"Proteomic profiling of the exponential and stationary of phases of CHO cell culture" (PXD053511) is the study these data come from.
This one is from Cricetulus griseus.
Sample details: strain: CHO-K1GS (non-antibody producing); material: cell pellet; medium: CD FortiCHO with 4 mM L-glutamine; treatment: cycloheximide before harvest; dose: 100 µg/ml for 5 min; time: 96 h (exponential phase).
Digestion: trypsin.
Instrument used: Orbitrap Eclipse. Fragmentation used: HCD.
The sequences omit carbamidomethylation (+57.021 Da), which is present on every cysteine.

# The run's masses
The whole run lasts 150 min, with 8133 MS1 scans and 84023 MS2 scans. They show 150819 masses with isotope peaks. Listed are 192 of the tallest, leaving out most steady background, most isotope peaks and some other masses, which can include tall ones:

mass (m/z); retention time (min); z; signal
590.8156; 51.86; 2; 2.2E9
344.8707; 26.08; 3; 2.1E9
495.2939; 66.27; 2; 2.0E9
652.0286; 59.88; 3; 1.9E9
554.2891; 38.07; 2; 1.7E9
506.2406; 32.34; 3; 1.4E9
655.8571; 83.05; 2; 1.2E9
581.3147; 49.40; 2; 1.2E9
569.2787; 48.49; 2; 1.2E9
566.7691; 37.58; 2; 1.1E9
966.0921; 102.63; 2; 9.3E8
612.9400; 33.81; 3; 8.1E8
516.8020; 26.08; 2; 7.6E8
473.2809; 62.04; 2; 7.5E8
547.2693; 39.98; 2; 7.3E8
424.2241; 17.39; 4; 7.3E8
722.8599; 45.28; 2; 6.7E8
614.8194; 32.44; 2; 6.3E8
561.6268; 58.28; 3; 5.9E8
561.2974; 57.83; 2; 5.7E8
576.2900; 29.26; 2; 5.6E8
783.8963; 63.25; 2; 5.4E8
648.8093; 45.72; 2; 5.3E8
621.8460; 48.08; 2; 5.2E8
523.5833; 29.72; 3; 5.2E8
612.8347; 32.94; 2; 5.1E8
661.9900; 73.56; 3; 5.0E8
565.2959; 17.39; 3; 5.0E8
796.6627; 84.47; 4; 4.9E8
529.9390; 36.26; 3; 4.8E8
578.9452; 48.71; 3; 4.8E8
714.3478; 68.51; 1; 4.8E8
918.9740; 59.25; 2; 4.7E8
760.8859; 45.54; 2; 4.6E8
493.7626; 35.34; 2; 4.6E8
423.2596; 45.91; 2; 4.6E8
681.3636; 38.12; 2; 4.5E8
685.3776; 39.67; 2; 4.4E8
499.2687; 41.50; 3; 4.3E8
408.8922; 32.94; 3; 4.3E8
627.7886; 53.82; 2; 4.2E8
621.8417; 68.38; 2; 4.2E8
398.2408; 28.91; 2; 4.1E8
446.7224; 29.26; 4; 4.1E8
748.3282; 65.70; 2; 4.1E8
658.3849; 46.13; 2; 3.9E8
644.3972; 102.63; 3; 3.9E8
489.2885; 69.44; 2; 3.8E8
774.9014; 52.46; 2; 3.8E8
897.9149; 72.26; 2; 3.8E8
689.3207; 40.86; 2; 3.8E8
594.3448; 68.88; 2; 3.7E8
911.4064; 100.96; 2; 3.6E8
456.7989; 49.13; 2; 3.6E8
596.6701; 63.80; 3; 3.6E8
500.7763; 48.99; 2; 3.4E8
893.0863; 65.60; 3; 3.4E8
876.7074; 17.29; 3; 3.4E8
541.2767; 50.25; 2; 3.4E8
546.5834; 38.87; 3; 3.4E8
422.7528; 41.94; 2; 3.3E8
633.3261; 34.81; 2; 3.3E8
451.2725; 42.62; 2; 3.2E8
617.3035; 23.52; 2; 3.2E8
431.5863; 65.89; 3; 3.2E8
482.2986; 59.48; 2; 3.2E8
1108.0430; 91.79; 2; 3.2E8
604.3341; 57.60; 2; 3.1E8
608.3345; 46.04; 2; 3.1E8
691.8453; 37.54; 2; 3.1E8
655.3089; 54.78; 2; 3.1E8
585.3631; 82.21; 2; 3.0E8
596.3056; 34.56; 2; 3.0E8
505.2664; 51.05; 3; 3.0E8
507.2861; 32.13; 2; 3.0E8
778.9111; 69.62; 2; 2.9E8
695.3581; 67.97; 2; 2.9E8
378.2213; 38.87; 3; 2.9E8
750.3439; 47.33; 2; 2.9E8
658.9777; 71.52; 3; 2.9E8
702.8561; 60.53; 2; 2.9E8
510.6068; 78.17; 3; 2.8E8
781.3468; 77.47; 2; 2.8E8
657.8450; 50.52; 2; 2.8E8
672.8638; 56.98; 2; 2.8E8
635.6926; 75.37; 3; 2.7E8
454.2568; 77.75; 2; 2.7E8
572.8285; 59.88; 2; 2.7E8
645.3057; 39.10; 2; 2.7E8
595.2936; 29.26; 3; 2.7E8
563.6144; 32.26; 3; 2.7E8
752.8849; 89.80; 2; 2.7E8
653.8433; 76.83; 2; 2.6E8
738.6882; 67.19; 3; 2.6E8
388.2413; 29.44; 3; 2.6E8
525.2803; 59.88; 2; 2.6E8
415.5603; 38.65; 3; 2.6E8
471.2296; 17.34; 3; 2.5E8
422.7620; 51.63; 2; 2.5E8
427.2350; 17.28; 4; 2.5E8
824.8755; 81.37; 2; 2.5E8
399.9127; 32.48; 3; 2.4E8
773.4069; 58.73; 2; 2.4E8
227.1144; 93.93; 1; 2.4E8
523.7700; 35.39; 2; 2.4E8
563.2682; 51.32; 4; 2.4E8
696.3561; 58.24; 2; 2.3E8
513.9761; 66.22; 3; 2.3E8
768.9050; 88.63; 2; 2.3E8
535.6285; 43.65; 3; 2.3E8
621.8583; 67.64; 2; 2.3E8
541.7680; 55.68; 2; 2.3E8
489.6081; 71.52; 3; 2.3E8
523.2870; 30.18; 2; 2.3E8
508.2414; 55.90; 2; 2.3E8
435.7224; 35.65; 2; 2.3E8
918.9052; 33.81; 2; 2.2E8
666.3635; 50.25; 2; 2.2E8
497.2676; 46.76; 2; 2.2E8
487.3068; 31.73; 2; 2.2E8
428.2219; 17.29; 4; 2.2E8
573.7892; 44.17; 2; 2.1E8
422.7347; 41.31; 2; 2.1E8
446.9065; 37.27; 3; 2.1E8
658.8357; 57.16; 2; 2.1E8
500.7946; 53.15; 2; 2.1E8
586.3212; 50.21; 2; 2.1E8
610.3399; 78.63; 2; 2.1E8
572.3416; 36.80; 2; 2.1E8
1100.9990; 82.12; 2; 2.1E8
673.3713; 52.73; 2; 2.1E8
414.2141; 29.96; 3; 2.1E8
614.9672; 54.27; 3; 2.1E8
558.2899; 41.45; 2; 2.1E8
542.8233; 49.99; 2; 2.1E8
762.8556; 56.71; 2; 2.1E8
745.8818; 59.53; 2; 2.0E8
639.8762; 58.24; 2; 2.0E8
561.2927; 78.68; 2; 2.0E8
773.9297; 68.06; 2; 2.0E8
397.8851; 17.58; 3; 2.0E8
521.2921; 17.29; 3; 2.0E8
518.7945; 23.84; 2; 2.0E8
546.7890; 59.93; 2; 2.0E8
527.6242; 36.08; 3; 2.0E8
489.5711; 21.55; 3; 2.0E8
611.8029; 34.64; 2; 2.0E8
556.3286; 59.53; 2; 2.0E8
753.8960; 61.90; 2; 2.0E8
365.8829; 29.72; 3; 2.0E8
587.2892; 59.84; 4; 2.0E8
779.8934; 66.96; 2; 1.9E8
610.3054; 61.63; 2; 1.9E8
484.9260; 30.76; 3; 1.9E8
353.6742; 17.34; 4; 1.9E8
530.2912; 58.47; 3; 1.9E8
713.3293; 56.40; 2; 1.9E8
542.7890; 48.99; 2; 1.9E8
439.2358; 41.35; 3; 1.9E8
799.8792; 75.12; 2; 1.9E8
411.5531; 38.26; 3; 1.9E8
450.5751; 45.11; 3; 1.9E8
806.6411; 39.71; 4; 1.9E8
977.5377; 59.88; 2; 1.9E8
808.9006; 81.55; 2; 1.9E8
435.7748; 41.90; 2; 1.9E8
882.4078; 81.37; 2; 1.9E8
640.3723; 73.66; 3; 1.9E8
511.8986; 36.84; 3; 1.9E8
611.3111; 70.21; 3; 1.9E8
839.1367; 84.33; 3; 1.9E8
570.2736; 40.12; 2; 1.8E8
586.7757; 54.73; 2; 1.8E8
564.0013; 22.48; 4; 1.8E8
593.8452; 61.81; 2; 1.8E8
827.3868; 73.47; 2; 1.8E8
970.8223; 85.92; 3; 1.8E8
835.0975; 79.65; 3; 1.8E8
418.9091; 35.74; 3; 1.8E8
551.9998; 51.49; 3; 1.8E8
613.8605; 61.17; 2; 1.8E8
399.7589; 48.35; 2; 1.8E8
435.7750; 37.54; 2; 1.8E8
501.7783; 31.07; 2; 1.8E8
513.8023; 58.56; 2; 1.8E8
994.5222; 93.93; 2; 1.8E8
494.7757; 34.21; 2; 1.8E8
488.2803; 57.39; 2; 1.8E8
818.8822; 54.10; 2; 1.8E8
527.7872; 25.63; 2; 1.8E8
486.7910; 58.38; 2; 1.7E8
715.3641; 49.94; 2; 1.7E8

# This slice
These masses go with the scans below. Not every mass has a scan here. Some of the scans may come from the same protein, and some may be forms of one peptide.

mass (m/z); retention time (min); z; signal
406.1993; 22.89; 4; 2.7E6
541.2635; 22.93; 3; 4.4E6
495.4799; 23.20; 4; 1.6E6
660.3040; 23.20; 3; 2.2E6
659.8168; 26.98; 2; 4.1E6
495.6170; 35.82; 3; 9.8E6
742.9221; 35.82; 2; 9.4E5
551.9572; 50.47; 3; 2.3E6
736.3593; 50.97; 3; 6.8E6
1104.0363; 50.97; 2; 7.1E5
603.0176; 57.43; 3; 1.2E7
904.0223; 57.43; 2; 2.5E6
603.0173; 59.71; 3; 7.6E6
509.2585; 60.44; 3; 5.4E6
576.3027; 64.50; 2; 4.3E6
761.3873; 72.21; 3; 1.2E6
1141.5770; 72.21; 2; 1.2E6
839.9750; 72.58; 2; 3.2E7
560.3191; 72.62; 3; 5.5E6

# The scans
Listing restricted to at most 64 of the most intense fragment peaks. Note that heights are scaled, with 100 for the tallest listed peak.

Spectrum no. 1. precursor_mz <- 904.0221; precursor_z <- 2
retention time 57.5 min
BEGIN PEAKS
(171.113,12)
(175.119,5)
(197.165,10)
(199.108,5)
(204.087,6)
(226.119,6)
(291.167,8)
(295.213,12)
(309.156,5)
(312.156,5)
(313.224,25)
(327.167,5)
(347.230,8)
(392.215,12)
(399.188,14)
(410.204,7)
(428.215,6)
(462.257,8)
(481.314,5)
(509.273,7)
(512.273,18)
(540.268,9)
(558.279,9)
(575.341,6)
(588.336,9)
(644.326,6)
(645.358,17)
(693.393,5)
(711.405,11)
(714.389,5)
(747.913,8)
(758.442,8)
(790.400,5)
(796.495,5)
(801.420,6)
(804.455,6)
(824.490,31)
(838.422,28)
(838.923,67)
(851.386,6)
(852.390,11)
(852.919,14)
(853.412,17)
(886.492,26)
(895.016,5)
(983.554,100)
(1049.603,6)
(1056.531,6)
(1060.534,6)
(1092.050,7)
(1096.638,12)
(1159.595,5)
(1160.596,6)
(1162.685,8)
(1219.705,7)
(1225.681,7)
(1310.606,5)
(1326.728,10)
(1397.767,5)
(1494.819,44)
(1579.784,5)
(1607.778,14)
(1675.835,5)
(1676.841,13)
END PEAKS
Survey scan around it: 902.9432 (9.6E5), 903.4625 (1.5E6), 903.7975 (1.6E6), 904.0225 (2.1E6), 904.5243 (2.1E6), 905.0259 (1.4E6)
Possible identities: {"KALPATEIPGALGPVTSGK": 0.99}
Identified fragments:
y3+	291.167
y4+	392.215
y6+	588.336
y7+	645.358
y8+	758.442
y11+	983.554
y12+	1096.638
y13+	1225.681
y14+	1326.728
y15+	1397.767
y16+	1494.819
y16++	747.913
y17++	804.455
b3+	313.224
b5+	481.314
b7+	711.405
b8+	824.490
b11+	1049.603
b12+	1162.685
b13+	1219.705
b3-H2O+	295.213
b7-H2O+	693.393
a8+	796.495
parent-H2O++	895.016
internal LG	171.113
internal PGA	226.119
internal PATE	399.188
internal PATEI	512.273

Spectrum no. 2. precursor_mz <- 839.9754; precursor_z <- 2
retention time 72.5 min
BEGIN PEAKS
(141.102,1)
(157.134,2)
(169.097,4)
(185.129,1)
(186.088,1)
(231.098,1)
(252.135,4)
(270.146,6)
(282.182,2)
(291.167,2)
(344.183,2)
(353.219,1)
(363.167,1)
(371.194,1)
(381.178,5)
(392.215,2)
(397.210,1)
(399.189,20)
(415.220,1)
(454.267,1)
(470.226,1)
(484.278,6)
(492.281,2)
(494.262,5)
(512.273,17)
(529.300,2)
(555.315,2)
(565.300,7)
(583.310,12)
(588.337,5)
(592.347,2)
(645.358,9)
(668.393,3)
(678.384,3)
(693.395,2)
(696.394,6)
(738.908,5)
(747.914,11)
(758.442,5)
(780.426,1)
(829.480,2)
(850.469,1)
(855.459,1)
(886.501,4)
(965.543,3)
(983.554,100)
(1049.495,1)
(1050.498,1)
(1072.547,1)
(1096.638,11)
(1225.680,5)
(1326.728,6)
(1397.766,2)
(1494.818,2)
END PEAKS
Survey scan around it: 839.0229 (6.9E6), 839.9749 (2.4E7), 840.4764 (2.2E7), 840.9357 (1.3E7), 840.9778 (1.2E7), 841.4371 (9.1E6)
Relative to scan 1, this peptide measures about 128.09 Da lighter. The peaks in common include scan 1's y8+, y11+, y12+, y13+, y14+, y15+, y16+ and y16++. Shifted by that mass: that scan's b3+ to 185.129 (b2+ here), b5+ to 353.219 (b4+ here), b7+ to 583.310 (b6+ here), b8+ to 696.394 (b7+ here).
Possible identities: {"ALPATEIPGALGPVTSGK": 0.99}
Identified fragments:
y3+	291.167
y4+	392.215
y6+	588.337
y7+	645.358
y8+	758.442
y9+	829.480
y10+	886.501
y11+	983.554
y11++	492.281
y12+	1096.638
y13+	1225.680
y14+	1326.728
y15+	1397.766
y16+	1494.818
y16++	747.914
b2+	185.129
b3+	282.182
b4+	353.219
b5+	454.267
b6+	583.310
b7+	696.394
b9+	850.469
y11-H2O+	965.543
y16-H2O++	738.908
b6-H2O+	565.300
b7-H2O+	678.384
a2+	157.134
a6+	555.315
internal PA-CO	141.102
internal PA	169.097
internal TE	231.098
internal PAT-H2O	252.135
internal PAT	270.146
internal TEI	344.183
internal EIPG	397.210
internal PATE	399.189
internal ATEI	415.220
internal PATEI	512.273

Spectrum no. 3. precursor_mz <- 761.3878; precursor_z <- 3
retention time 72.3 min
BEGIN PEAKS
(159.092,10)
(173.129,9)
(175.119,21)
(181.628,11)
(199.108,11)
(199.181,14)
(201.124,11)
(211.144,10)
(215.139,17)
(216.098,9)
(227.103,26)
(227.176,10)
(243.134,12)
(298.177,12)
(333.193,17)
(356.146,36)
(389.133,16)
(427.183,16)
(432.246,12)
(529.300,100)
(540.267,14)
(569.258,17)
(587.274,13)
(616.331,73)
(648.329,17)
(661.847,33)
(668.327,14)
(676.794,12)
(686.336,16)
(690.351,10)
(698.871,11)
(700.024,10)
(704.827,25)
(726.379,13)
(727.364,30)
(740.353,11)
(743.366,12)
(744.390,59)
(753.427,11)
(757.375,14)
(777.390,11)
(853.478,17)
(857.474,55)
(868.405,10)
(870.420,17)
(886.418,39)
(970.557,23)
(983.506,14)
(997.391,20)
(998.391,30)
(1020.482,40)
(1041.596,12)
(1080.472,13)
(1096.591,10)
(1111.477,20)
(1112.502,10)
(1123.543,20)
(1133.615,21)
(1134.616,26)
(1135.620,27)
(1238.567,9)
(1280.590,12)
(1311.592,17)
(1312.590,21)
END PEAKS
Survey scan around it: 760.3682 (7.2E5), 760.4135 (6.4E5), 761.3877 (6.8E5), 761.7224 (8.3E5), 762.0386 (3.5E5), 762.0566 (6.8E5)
Possible identities: {"ELSQEVAEPEEALIQSPPTSK": 0.99}
Identified fragments:
y4+	432.246
y5+	529.300
y6+	616.331
y7+	744.390
y8+	857.474
y9+	970.557
y10+	1041.596
y13++	698.871
b2+	243.134
b5+	587.274
b6+	686.336
b7+	757.375
b8+	886.418
b12+	1312.590
y7-H2O+	726.379
y7-NH3+	727.364
y13-NH3++	690.351
b5-H2O+	569.258
b6-H2O+	668.327
b7-NH3+	740.353
b8-H2O+	868.405
a2+	215.139
internal PT	199.108
internal LI-CO	199.181
internal SQ	216.098
internal EP	227.103
internal LI	227.176
internal EPE	356.146
internal AEPE	427.183
internal PEEAL	540.267
Looks chimeric with: LSPELLTTGSFETK (2+, m/z 761.91): b2+ 201.124, b3+ 298.177, y8+ 870.420, y9+ 983.506, y10+ 1096.591

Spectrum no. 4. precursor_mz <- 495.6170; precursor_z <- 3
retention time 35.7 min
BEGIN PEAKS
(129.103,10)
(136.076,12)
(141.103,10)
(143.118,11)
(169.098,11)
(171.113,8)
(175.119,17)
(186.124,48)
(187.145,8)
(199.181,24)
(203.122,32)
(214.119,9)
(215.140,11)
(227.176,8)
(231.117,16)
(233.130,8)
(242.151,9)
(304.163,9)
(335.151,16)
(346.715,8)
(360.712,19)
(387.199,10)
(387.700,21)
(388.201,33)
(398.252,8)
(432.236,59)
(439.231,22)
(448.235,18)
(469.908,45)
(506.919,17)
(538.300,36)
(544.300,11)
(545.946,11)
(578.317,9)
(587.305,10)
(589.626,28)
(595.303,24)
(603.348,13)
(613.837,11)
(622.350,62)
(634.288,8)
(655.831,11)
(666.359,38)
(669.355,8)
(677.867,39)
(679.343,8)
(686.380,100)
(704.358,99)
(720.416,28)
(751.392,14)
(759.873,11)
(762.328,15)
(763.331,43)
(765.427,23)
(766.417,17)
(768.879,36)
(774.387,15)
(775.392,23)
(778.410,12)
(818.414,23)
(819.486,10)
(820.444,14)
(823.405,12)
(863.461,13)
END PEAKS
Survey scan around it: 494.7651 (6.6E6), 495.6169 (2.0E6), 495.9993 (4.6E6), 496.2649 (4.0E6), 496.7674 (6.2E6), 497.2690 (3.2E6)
Possible identities: {"IQRPPQVQVYTR": 0.99}
Identified fragments:
y1+	175.119
y3+	439.231
y4+	538.300
y5+	666.359
y6+	765.427
y9++	544.300
y10++	622.350
y11++	686.380
b2+	242.151
b3+	398.252
b6+	720.416
b6++	360.712
b7+	819.486
y10-NH3++	613.837
y11-NH3++	677.867
imm Y	136.076

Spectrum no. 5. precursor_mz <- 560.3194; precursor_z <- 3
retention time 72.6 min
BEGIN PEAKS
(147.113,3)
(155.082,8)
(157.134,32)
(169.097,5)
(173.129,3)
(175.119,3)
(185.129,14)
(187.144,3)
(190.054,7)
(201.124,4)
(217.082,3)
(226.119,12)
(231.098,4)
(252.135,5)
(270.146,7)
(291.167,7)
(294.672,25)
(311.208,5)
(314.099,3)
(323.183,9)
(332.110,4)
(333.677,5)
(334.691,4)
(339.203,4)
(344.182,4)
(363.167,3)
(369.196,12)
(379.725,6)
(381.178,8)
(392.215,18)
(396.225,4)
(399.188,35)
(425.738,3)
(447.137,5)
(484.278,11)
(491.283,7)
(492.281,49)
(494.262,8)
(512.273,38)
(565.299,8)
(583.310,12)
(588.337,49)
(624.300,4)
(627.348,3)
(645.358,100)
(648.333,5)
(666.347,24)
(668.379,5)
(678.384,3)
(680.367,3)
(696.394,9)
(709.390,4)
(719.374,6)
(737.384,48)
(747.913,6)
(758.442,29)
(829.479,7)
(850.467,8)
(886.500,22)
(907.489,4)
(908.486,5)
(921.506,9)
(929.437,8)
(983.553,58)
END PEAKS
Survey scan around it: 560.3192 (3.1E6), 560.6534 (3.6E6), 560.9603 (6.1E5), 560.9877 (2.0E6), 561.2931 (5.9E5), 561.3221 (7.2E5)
Same neutral mass as scan 2, at another charge and at about the same time. Recurring here: scan 2's y6+, y7+, y8+, y9+, y10+, y11+, y11++ and y16++.
Possible identities: {"ALPATEIPGALGPVTSGK": 0.99}
Identified fragments:
y1+	147.113
y3+	291.167
y4+	392.215
y5+	491.283
y6+	588.337
y6++	294.672
y7+	645.358
y7++	323.183
y8+	758.442
y8++	379.725
y9+	829.479
y10+	886.500
y11+	983.553
y11++	492.281
y16++	747.913
b2+	185.129
b6+	583.310
b7+	696.394
b9+	850.467
b10+	921.506
y7-H2O+	627.348
b6-H2O+	565.299
b7-H2O+	678.384
a2+	157.134
internal PG	155.082
internal PA	169.097
internal VT-CO	173.129
internal VT	201.124
internal PGA	226.119
internal TE	231.098
internal PAT-H2O	252.135
internal PAT	270.146
internal IPGA	339.203
internal TEI	344.182
internal PGALG	396.225
internal PATE	399.188
internal PATEI	512.273

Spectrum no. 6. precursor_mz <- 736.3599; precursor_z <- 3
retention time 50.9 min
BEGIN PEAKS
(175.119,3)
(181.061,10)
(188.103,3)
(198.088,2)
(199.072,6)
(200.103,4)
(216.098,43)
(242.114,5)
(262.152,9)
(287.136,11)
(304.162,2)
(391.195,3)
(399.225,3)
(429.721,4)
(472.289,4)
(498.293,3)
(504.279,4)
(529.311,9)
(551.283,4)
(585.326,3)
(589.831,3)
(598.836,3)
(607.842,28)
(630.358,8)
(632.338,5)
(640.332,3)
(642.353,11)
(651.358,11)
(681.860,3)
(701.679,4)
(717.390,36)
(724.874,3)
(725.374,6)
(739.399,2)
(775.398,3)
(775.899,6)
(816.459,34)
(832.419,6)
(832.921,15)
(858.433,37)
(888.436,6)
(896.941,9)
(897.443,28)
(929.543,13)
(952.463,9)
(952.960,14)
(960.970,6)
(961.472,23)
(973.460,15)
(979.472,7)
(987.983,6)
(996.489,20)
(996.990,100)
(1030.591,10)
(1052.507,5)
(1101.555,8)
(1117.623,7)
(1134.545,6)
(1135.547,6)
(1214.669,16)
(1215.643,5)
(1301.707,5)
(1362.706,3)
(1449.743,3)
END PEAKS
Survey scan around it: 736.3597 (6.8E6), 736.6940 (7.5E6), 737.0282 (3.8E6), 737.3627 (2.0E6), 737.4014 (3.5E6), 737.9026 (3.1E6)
Possible identities: {"SQAQENTSFLKDPEQIESR": 0.99}
Identified fragments:
y1+	175.119
y2+	262.152
y3+	391.195
y4+	504.279
y5+	632.338
y7+	858.433
y7++	429.721
y8+	973.460
y9+	1101.555
y9++	551.283
y12++	724.874
y13++	775.398
y14++	832.419
y15++	896.941
y16++	960.970
y17++	996.489
b2+	216.098
b3+	287.136
y15-NH3++	888.436
y16-NH3++	952.463
y17-NH3++	987.983
b2-H2O+	198.088
b2-NH3+	199.072
a2+	188.103
y13++ isotope	775.899
y16-NH3++ isotope	952.960

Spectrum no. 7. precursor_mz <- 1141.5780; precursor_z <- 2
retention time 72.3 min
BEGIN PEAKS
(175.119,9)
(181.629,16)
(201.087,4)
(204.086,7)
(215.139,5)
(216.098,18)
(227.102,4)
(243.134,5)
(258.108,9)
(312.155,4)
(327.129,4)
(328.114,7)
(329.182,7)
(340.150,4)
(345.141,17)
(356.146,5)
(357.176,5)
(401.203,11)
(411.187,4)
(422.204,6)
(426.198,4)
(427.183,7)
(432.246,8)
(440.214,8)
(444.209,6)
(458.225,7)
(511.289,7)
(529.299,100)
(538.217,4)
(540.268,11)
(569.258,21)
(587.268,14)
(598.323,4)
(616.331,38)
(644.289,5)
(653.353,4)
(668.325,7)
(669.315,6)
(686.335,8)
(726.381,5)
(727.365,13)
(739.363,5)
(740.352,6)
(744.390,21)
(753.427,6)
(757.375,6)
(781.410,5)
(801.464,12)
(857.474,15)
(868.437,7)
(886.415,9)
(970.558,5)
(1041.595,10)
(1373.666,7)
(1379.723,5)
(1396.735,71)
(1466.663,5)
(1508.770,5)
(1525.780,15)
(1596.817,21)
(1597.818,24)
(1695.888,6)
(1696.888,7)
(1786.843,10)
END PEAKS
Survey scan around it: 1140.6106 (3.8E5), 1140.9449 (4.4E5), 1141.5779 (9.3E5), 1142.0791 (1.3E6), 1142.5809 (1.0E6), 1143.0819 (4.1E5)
Same neutral mass as scan 3, in a different charge state and at about the same time. Shared peaks include that scan's b8+, y4+, y5+, y6+, y7+, y8+, y9+ and y10+.
Possible identities: {"ELSQEVAEPEEALIQSPPTSK": 0.99}
Identified fragments:
y4+	432.246
y5+	529.299
y6+	616.331
y7+	744.390
y8+	857.474
y9+	970.558
y10+	1041.595
y13+	1396.735
y14+	1525.780
y15+	1596.817
y16+	1695.888
b2+	243.134
b4+	458.225
b5+	587.268
b6+	686.335
b7+	757.375
b8+	886.415
y5-H2O+	511.289
y6-H2O+	598.323
y7-H2O+	726.381
y7-NH3+	727.365
b3-H2O+	312.155
b4-H2O+	440.214
b5-H2O+	569.258
b6-H2O+	668.325
b6-NH3+	669.315
b7-H2O+	739.363
b7-NH3+	740.352
a2+	215.139
internal AE	201.087
internal SQ	216.098
internal EP	227.102
internal QE	258.108
internal SQE-H2O	327.129
internal LSQ	329.182
internal SQE	345.141
internal EPE	356.146
internal QEV	357.176
internal AEPE	427.183
internal SQEV	444.209
internal PEEAL	540.268
internal PEEALI	653.353
y15+ isotope	1597.818
y16+ isotope	1696.888

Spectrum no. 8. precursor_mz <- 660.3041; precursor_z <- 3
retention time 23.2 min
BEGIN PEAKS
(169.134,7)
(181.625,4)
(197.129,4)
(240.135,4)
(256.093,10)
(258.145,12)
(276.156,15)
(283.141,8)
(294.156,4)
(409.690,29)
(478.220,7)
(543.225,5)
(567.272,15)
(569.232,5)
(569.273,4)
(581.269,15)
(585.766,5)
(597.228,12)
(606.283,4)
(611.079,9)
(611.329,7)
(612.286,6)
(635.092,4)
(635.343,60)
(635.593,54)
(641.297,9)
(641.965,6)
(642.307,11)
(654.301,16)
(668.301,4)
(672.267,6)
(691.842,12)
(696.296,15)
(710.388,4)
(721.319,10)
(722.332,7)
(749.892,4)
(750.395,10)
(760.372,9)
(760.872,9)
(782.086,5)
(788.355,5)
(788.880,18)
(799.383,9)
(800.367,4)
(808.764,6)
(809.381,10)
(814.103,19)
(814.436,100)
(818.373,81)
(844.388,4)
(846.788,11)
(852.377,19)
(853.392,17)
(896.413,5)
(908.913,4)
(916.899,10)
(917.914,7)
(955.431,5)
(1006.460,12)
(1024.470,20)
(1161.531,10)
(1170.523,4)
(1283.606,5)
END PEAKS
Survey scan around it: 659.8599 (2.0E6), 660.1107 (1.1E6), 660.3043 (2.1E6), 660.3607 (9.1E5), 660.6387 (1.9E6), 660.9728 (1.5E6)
Possible identities: {"GSEEGHVLSQHPGQMEEK": 0.99}
Identified fragments:
y2+	276.156
y6+	721.319
y7+	818.373
y7++	409.690
y8+	955.431
y8++	478.220
y10+	1170.523
y10++	585.766
y11+	1283.606
y11++	642.307
y12++	691.842
y13++	760.372
y14++	788.880
y15+++	569.273
y16+++	612.286
y17+++	641.297
b6+	597.228
b7+	696.296
b8+	809.381
b9+	896.413
b10+	1024.470
b11+	1161.531
b11++	581.269
b14++	722.332
b16++	852.377
b17++	916.899
y2-H2O+	258.145
y7-H2O+	800.367
y16-H2O++	908.913
b3-H2O+	256.093
b10-H2O+	1006.460
a6+	569.232
a7+	668.301
parent-H2O+++	654.301
internal PGQ	283.141
internal GHV	294.156
internal PGQME	543.225
internal PGQMEE	672.267
y13++ isotope	760.872

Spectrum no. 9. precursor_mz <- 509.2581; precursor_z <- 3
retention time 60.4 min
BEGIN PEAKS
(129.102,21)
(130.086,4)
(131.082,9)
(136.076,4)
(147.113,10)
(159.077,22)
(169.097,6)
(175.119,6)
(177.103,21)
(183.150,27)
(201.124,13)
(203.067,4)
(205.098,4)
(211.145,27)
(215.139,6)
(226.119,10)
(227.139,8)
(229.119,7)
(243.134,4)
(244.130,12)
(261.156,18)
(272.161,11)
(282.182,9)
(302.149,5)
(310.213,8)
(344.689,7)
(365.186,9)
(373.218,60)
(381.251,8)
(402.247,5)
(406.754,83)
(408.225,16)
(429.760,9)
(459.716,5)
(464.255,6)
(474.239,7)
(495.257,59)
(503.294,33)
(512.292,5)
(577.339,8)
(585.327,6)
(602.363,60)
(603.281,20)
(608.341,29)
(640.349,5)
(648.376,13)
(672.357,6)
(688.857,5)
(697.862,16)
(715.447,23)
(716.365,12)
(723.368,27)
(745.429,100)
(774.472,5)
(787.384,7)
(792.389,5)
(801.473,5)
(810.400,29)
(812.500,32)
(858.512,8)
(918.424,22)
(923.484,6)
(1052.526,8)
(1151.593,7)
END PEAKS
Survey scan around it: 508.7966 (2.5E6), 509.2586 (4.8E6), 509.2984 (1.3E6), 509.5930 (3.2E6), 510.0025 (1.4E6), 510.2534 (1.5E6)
Possible identities: {"MDKVELSDLSFNK": 0.99}
Identified fragments:
y1+	147.113
y2+	261.156
y2++	131.082
y3+	408.225
y4+	495.257
y5+	608.341
y6+	723.368
y7+	810.400
y8+	923.484
y9+	1052.526
y10+	1151.593
y11++	640.349
y12++	697.862
b4+	474.239
b5+	603.281
b6+	716.365
b8+	918.424
b8++	459.716
y1-H2O+	129.102
y1-NH3+	130.086
y2-NH3+	244.130
y7-H2O+	792.389
y12-H2O++	688.857
Looks chimeric with: GFPLVTVQR (2+, m/z 508.80): y1+ 175.119, b2+ 205.098, b3+ 302.149, y3+ 402.247, y4+ 503.294, y5+ 602.363, y6+ 715.447, y7+ 812.500

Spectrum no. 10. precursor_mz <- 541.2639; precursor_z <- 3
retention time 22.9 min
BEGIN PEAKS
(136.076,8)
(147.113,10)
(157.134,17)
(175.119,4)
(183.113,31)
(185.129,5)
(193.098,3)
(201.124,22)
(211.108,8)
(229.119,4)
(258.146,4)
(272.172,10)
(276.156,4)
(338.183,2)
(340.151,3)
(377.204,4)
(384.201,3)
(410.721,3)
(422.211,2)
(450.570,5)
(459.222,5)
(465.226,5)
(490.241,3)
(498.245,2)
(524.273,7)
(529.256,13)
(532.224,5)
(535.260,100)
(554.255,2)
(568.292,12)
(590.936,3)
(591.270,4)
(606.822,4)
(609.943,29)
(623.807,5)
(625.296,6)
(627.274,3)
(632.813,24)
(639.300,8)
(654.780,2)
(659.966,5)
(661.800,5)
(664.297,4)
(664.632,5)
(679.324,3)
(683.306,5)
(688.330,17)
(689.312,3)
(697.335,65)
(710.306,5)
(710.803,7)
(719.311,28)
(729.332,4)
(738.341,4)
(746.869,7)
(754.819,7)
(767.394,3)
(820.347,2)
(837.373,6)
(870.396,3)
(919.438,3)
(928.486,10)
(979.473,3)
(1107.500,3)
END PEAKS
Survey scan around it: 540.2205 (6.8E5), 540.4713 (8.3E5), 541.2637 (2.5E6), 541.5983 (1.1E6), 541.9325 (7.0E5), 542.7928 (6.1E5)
Possible identities: {"EVEERPDKDFTEK": 0.99}
Identified fragments:
y1+	147.113
y2+	276.156
y3+	377.204
y4+	524.273
y5+	639.300
y6+	767.394
y6++	384.201
y8+	979.473
y8++	490.241
y9++	568.292
y10++	632.813
y10+++	422.211
y11++	697.335
y11+++	465.226
y12++	746.869
y12+++	498.245
b2+	229.119
b12++	738.341
y2-H2O+	258.146
y10-H2O++	623.807
y11-H2O++	688.330
b2-H2O+	211.108
b3-H2O+	340.151
b5-H2O+	625.296
b7-H2O+	837.373
b12-H2O++	729.332
a2+	201.124
parent-H2O+++	535.260

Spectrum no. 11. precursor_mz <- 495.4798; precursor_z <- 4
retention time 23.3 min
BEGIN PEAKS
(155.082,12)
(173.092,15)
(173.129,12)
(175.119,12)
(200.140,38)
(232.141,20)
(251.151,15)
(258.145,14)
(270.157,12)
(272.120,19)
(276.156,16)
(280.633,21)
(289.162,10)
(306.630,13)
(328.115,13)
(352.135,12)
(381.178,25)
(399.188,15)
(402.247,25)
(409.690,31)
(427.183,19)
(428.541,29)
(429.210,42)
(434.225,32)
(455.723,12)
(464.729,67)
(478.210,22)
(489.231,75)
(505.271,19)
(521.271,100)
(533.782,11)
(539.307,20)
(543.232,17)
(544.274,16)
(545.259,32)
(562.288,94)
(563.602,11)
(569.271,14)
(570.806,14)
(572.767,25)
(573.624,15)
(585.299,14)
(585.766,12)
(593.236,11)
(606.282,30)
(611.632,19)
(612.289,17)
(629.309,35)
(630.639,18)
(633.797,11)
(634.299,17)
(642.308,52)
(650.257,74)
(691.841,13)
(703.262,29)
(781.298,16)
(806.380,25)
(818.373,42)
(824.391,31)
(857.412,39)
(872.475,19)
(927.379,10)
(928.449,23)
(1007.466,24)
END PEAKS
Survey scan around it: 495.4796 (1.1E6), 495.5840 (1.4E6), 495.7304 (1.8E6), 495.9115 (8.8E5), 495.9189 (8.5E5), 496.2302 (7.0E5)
Same neutral mass as scan 8, at another charge and at about the same time. Shared peaks include that scan's y2+, y7+, y7++, y10++, y11++, y12++, y15+++ and y16+++.
Possible identities: {"GSEEGHVLSQHPGQMEEK": 0.90}
Identified fragments:
y2+	276.156
y7+	818.373
y7++	409.690
y10++	585.766
y11++	642.308
y11+++	428.541
y12++	691.841
y15+++	569.271
y16+++	612.289
y2-H2O+	258.145
y11-NH3++	633.797
Looks chimeric with: HYQNCMGDMDGR (3+, m/z 495.19): y1+ 175.119, y2+ 232.141, y4+ 478.210, b4+ 543.232, y5+ 593.236, y6+ 650.257, b5+ 703.262, y7+ 781.298

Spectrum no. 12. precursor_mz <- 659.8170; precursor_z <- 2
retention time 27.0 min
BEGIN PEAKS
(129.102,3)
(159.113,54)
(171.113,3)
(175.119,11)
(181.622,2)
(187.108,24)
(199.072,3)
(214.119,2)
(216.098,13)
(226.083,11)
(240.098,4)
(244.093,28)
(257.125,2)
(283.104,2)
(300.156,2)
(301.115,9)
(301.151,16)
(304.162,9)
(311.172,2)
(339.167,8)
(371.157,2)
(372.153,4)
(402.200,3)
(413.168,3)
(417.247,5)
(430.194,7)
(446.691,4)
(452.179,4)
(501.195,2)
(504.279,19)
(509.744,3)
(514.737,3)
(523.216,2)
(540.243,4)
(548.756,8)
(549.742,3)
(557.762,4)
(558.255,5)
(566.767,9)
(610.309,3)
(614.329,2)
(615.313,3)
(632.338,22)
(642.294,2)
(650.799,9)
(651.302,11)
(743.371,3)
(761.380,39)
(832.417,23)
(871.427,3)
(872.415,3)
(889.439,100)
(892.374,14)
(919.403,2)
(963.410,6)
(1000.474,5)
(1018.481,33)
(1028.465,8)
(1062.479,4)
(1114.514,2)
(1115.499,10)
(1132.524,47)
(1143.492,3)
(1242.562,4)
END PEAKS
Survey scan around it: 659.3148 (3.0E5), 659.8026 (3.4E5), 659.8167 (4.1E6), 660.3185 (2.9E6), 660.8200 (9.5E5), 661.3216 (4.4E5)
Possible identities: {"SVNEGAEQSLER": 0.99}
Identified fragments:
y1+	175.119
y2+	304.162
y3+	417.247
y4+	504.279
y5+	632.338
y6+	761.380
y7+	832.417
y8+	889.439
y9+	1018.481
y9++	509.744
y10+	1132.524
y10++	566.767
b2+	187.108
b3+	301.151
b4+	430.194
b6+	558.255
y5-H2O+	614.329
y5-NH3+	615.313
y6-H2O+	743.371
y8-H2O+	871.427
y8-NH3+	872.415
y9-H2O+	1000.474
y10-H2O+	1114.514
y10-NH3+	1115.499
y10-H2O++	557.762
b4-NH3+	413.168
b6-H2O+	540.243
a2+	159.113
a4+	402.200
parent-NH3++	651.302
internal VN	214.119
internal QS	216.098
internal NE-H2O	226.083
internal NE	244.093
internal NEG-H2O	283.104
internal NEG	301.115
internal NEGA	372.153

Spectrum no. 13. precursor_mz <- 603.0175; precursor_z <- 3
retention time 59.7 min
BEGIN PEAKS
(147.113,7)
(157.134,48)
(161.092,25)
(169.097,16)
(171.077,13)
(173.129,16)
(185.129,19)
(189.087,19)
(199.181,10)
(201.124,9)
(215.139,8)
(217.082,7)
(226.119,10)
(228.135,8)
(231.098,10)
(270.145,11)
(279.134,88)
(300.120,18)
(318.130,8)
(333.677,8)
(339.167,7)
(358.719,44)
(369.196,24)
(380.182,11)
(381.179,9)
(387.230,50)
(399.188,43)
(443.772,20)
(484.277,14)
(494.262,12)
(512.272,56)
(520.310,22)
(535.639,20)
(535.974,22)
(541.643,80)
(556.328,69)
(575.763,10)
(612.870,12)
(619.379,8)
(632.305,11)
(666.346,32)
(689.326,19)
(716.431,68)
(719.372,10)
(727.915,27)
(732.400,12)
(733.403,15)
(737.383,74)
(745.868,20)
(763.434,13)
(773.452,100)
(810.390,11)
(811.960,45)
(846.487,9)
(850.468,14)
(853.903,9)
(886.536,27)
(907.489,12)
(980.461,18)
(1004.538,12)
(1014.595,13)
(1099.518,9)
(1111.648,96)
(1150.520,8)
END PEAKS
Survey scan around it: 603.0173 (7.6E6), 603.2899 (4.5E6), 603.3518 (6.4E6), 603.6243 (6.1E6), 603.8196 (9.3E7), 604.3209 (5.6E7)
Against scan 5, this peptide measures about 128.09 Da heavier. The peaks in common include that scan's b2+, b9+ and y1+. Shifted by that mass, divided by the ion's charge: scan 5's y4+ to 520.310 (y5+ here), y5+ to 619.379 (y6+ here), y6+ to 716.431 (y7+ here), y6++ to 358.719 (y7++ here), y7+ to 773.452 (y8+ here).
Possible identities: {"ALPATEIPGALGPVTSGKK": 0.99}
Identified fragments:
y1+	147.113
y5+	520.310
y6+	619.379
y7+	716.431
y7++	358.719
y8+	773.452
y8++	387.230
y9+	886.536
y9++	443.772
y11+	1014.595
y12+	1111.648
y12++	556.328
y13++	612.870
y15++	727.915
y16++	763.434
y17++	811.960
y17+++	541.643
b2+	185.129
b9+	850.468
a2+	157.134
internal TS-CO	161.092
internal PA	169.097
internal TS-H2O	171.077
internal VT-CO	173.129
internal TS	189.087
internal VT	201.124
internal PGA	226.119
internal TE	231.098
internal PAT	270.145
internal PATE	399.188
internal PATEI	512.272

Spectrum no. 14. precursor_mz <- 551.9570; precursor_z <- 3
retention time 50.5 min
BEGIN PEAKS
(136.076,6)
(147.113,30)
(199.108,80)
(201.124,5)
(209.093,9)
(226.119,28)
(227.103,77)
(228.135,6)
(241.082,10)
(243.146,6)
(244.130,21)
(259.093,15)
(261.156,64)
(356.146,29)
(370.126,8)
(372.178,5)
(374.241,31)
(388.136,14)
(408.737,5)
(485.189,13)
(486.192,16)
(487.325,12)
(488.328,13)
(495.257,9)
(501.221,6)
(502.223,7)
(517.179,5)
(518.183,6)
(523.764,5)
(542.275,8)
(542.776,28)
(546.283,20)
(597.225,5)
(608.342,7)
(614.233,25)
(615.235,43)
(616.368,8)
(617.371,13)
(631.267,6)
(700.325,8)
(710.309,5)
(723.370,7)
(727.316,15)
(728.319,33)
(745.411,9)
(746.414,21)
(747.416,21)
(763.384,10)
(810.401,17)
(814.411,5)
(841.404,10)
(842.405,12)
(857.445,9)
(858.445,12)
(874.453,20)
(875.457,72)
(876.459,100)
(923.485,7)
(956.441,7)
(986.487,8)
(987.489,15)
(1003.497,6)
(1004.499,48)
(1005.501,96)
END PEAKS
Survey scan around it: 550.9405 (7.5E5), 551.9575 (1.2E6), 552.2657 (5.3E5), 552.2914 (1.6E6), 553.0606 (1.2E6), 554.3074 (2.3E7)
Relative to scan 9, this peptide measures about 128.10 Da heavier. Recurring here: scan 9's y1+, y2+, y4+, y5+, y6+, y7+ and y8+. Moved by the same mass, divided by the ion's charge: that scan's b8++ to 523.764 (b9++ here).
Possible identities: {"KMDKVELSDLSFNK": 0.99}
Identified fragments:
y1+	147.113
y2+	261.156
y4+	495.257
y5+	608.342
y6+	723.370
y7+	810.401
y8+	923.485
y13++	763.384
b9++	523.764
y2-H2O+	243.146
y2-NH3+	244.130
parent-NH3+++	546.283

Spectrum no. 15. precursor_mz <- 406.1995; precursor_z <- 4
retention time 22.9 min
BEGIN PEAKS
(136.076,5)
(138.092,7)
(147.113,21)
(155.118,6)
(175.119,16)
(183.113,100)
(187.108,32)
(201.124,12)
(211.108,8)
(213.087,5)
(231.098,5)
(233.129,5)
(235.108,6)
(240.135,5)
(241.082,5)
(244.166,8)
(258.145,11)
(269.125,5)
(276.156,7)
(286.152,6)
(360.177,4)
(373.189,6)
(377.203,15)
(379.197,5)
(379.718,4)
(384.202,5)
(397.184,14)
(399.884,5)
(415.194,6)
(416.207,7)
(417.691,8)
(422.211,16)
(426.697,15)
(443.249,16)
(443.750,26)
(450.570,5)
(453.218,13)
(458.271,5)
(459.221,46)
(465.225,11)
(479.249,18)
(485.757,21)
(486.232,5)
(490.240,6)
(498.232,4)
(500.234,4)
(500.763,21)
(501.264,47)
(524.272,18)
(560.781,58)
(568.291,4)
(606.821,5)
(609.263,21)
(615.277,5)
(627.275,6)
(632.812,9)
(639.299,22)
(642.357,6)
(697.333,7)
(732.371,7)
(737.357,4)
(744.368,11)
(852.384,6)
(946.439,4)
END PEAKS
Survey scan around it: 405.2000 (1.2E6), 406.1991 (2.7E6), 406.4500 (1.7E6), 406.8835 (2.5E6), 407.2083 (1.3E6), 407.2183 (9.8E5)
The same neutral mass as scan 10, at another charge and at about the same time. The peaks in common include scan 10's y5+, y6++, y8++, y9++, y10++, y10+++, y11++ and y11+++.
Possible identities: {"EVEERPDKDFTEK": 0.99}
Identified fragments:
y1+	147.113
y2+	276.156
y3+	377.203
y4+	524.272
y5+	639.299
y6++	384.202
y8++	490.240
y9++	568.291
y9+++	379.197
y10++	632.812
y10+++	422.211
y11++	697.333
y11+++	465.225
y2-H2O+	258.145
y3-NH3+	360.177
b2-H2O+	211.108
a2+	201.124
internal EER-H2O	397.184
internal EER	415.194
internal ERPD	498.232

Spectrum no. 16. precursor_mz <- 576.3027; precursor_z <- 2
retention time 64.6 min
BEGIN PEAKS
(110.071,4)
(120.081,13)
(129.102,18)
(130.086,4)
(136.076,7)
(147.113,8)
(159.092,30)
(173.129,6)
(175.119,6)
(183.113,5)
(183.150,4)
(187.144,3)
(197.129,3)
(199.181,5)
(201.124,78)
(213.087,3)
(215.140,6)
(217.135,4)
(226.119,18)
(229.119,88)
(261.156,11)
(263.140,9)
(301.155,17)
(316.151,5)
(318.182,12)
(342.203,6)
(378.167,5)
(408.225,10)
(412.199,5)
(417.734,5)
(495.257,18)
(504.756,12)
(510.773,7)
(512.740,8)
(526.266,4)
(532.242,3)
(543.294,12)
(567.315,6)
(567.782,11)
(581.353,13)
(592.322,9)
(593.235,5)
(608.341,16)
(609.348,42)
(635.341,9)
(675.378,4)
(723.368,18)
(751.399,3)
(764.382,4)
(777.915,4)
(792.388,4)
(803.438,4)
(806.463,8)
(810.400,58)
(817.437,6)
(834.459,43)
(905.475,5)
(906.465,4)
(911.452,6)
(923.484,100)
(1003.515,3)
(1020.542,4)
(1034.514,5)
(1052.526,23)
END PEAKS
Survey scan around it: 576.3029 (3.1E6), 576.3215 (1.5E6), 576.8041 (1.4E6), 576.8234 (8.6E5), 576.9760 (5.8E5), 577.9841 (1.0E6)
Compared with scan 9, the neutral mass is about 374.16 Da lighter. Recurring here: scan 9's y2+, y3+, y4+, y5+, y6+, y7+, y8+ and y9+. Moved by the same mass: that scan's b5+ to 229.119 (b2+ here), b6+ to 342.203 (b3+ here).
Possible identities: {"VELSDLSFNK": 0.99}
Identified fragments:
y1+	147.113
y2+	261.156
y3+	408.225
y4+	495.257
y5+	608.341
y6+	723.368
y7+	810.400
y8+	923.484
y9+	1052.526
b2+	229.119
b3+	342.203
y1-H2O+	129.102
y1-NH3+	130.086
y7-H2O+	792.388
y8-H2O+	905.475
y8-NH3+	906.465
y9-H2O+	1034.514
a2+	201.124
internal LSD	316.151
imm F	120.081

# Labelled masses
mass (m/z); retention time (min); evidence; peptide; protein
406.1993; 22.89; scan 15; EVEERPDKDFTEK; Leucine-rich repeat flightless-interacting protein 1 (G3IJ02)
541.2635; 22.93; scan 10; EVEERPDKDFTEK; Leucine-rich repeat flightless-interacting protein 1 (G3IJ02)
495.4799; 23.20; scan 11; GSEEGHVLSQHPGQMEEK; Leucine-rich repeat flightless-interacting protein 1 (G3IJ02)
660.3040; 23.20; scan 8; GSEEGHVLSQHPGQMEEK; Leucine-rich repeat flightless-interacting protein 1 (G3IJ02)
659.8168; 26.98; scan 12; SVNEGAEQSLER; Leucine-rich repeat flightless-interacting protein 1 (G3IJ02)
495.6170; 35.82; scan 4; IQRPPQVQVYTR; B2M
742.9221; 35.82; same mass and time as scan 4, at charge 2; IQRPPQVQVYTR; B2M
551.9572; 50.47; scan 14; KMDKVELSDLSFNK; B2M
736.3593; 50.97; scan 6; SQAQENTSFLKDPEQIESR; Leucine-rich repeat flightless-interacting protein 1 (G3IJ02)
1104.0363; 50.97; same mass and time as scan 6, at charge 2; SQAQENTSFLKDPEQIESR; Leucine-rich repeat flightless-interacting protein 1 (G3IJ02)
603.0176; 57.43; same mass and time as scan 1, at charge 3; KALPATEIPGALGPVTSGK; Rsl1d1
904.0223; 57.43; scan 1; KALPATEIPGALGPVTSGK; Rsl1d1
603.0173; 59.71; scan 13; ALPATEIPGALGPVTSGKK; Rsl1d1
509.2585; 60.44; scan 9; MDKVELSDLSFNK; B2M
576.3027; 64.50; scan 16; VELSDLSFNK; B2M
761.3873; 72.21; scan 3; ELSQEVAEPEEALIQSPPTSK; Leucine-rich repeat flightless-interacting protein 1 (G3IJ02)
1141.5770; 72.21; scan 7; ELSQEVAEPEEALIQSPPTSK; Leucine-rich repeat flightless-interacting protein 1 (G3IJ02)
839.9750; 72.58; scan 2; ALPATEIPGALGPVTSGK; Rsl1d1
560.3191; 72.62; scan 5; ALPATEIPGALGPVTSGK; Rsl1d1

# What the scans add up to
- Scans 1, 2, 5 and 13: 3 peptides of Ribosomal L1 domain-containing protein 1 (Rsl1d1, G3GWL7). These scans cover residues 387-406 of its 442 residues.
- Scans 3, 6, 7, 8, 10, 11, 12 and 15: 5 peptides of Leucine-rich repeat flightless-interacting protein 1 (I79_023832, G3IJ02). These scans cover residues 10-22, 277-295, 395-427 and 658-675 of its 718 residues.
- Scans 4, 9, 14 and 16: 4 peptides of Beta-2-microglobulin (B2M, Q9WV24). These scans cover residues 21-32 and 65-78 of its 119 residues.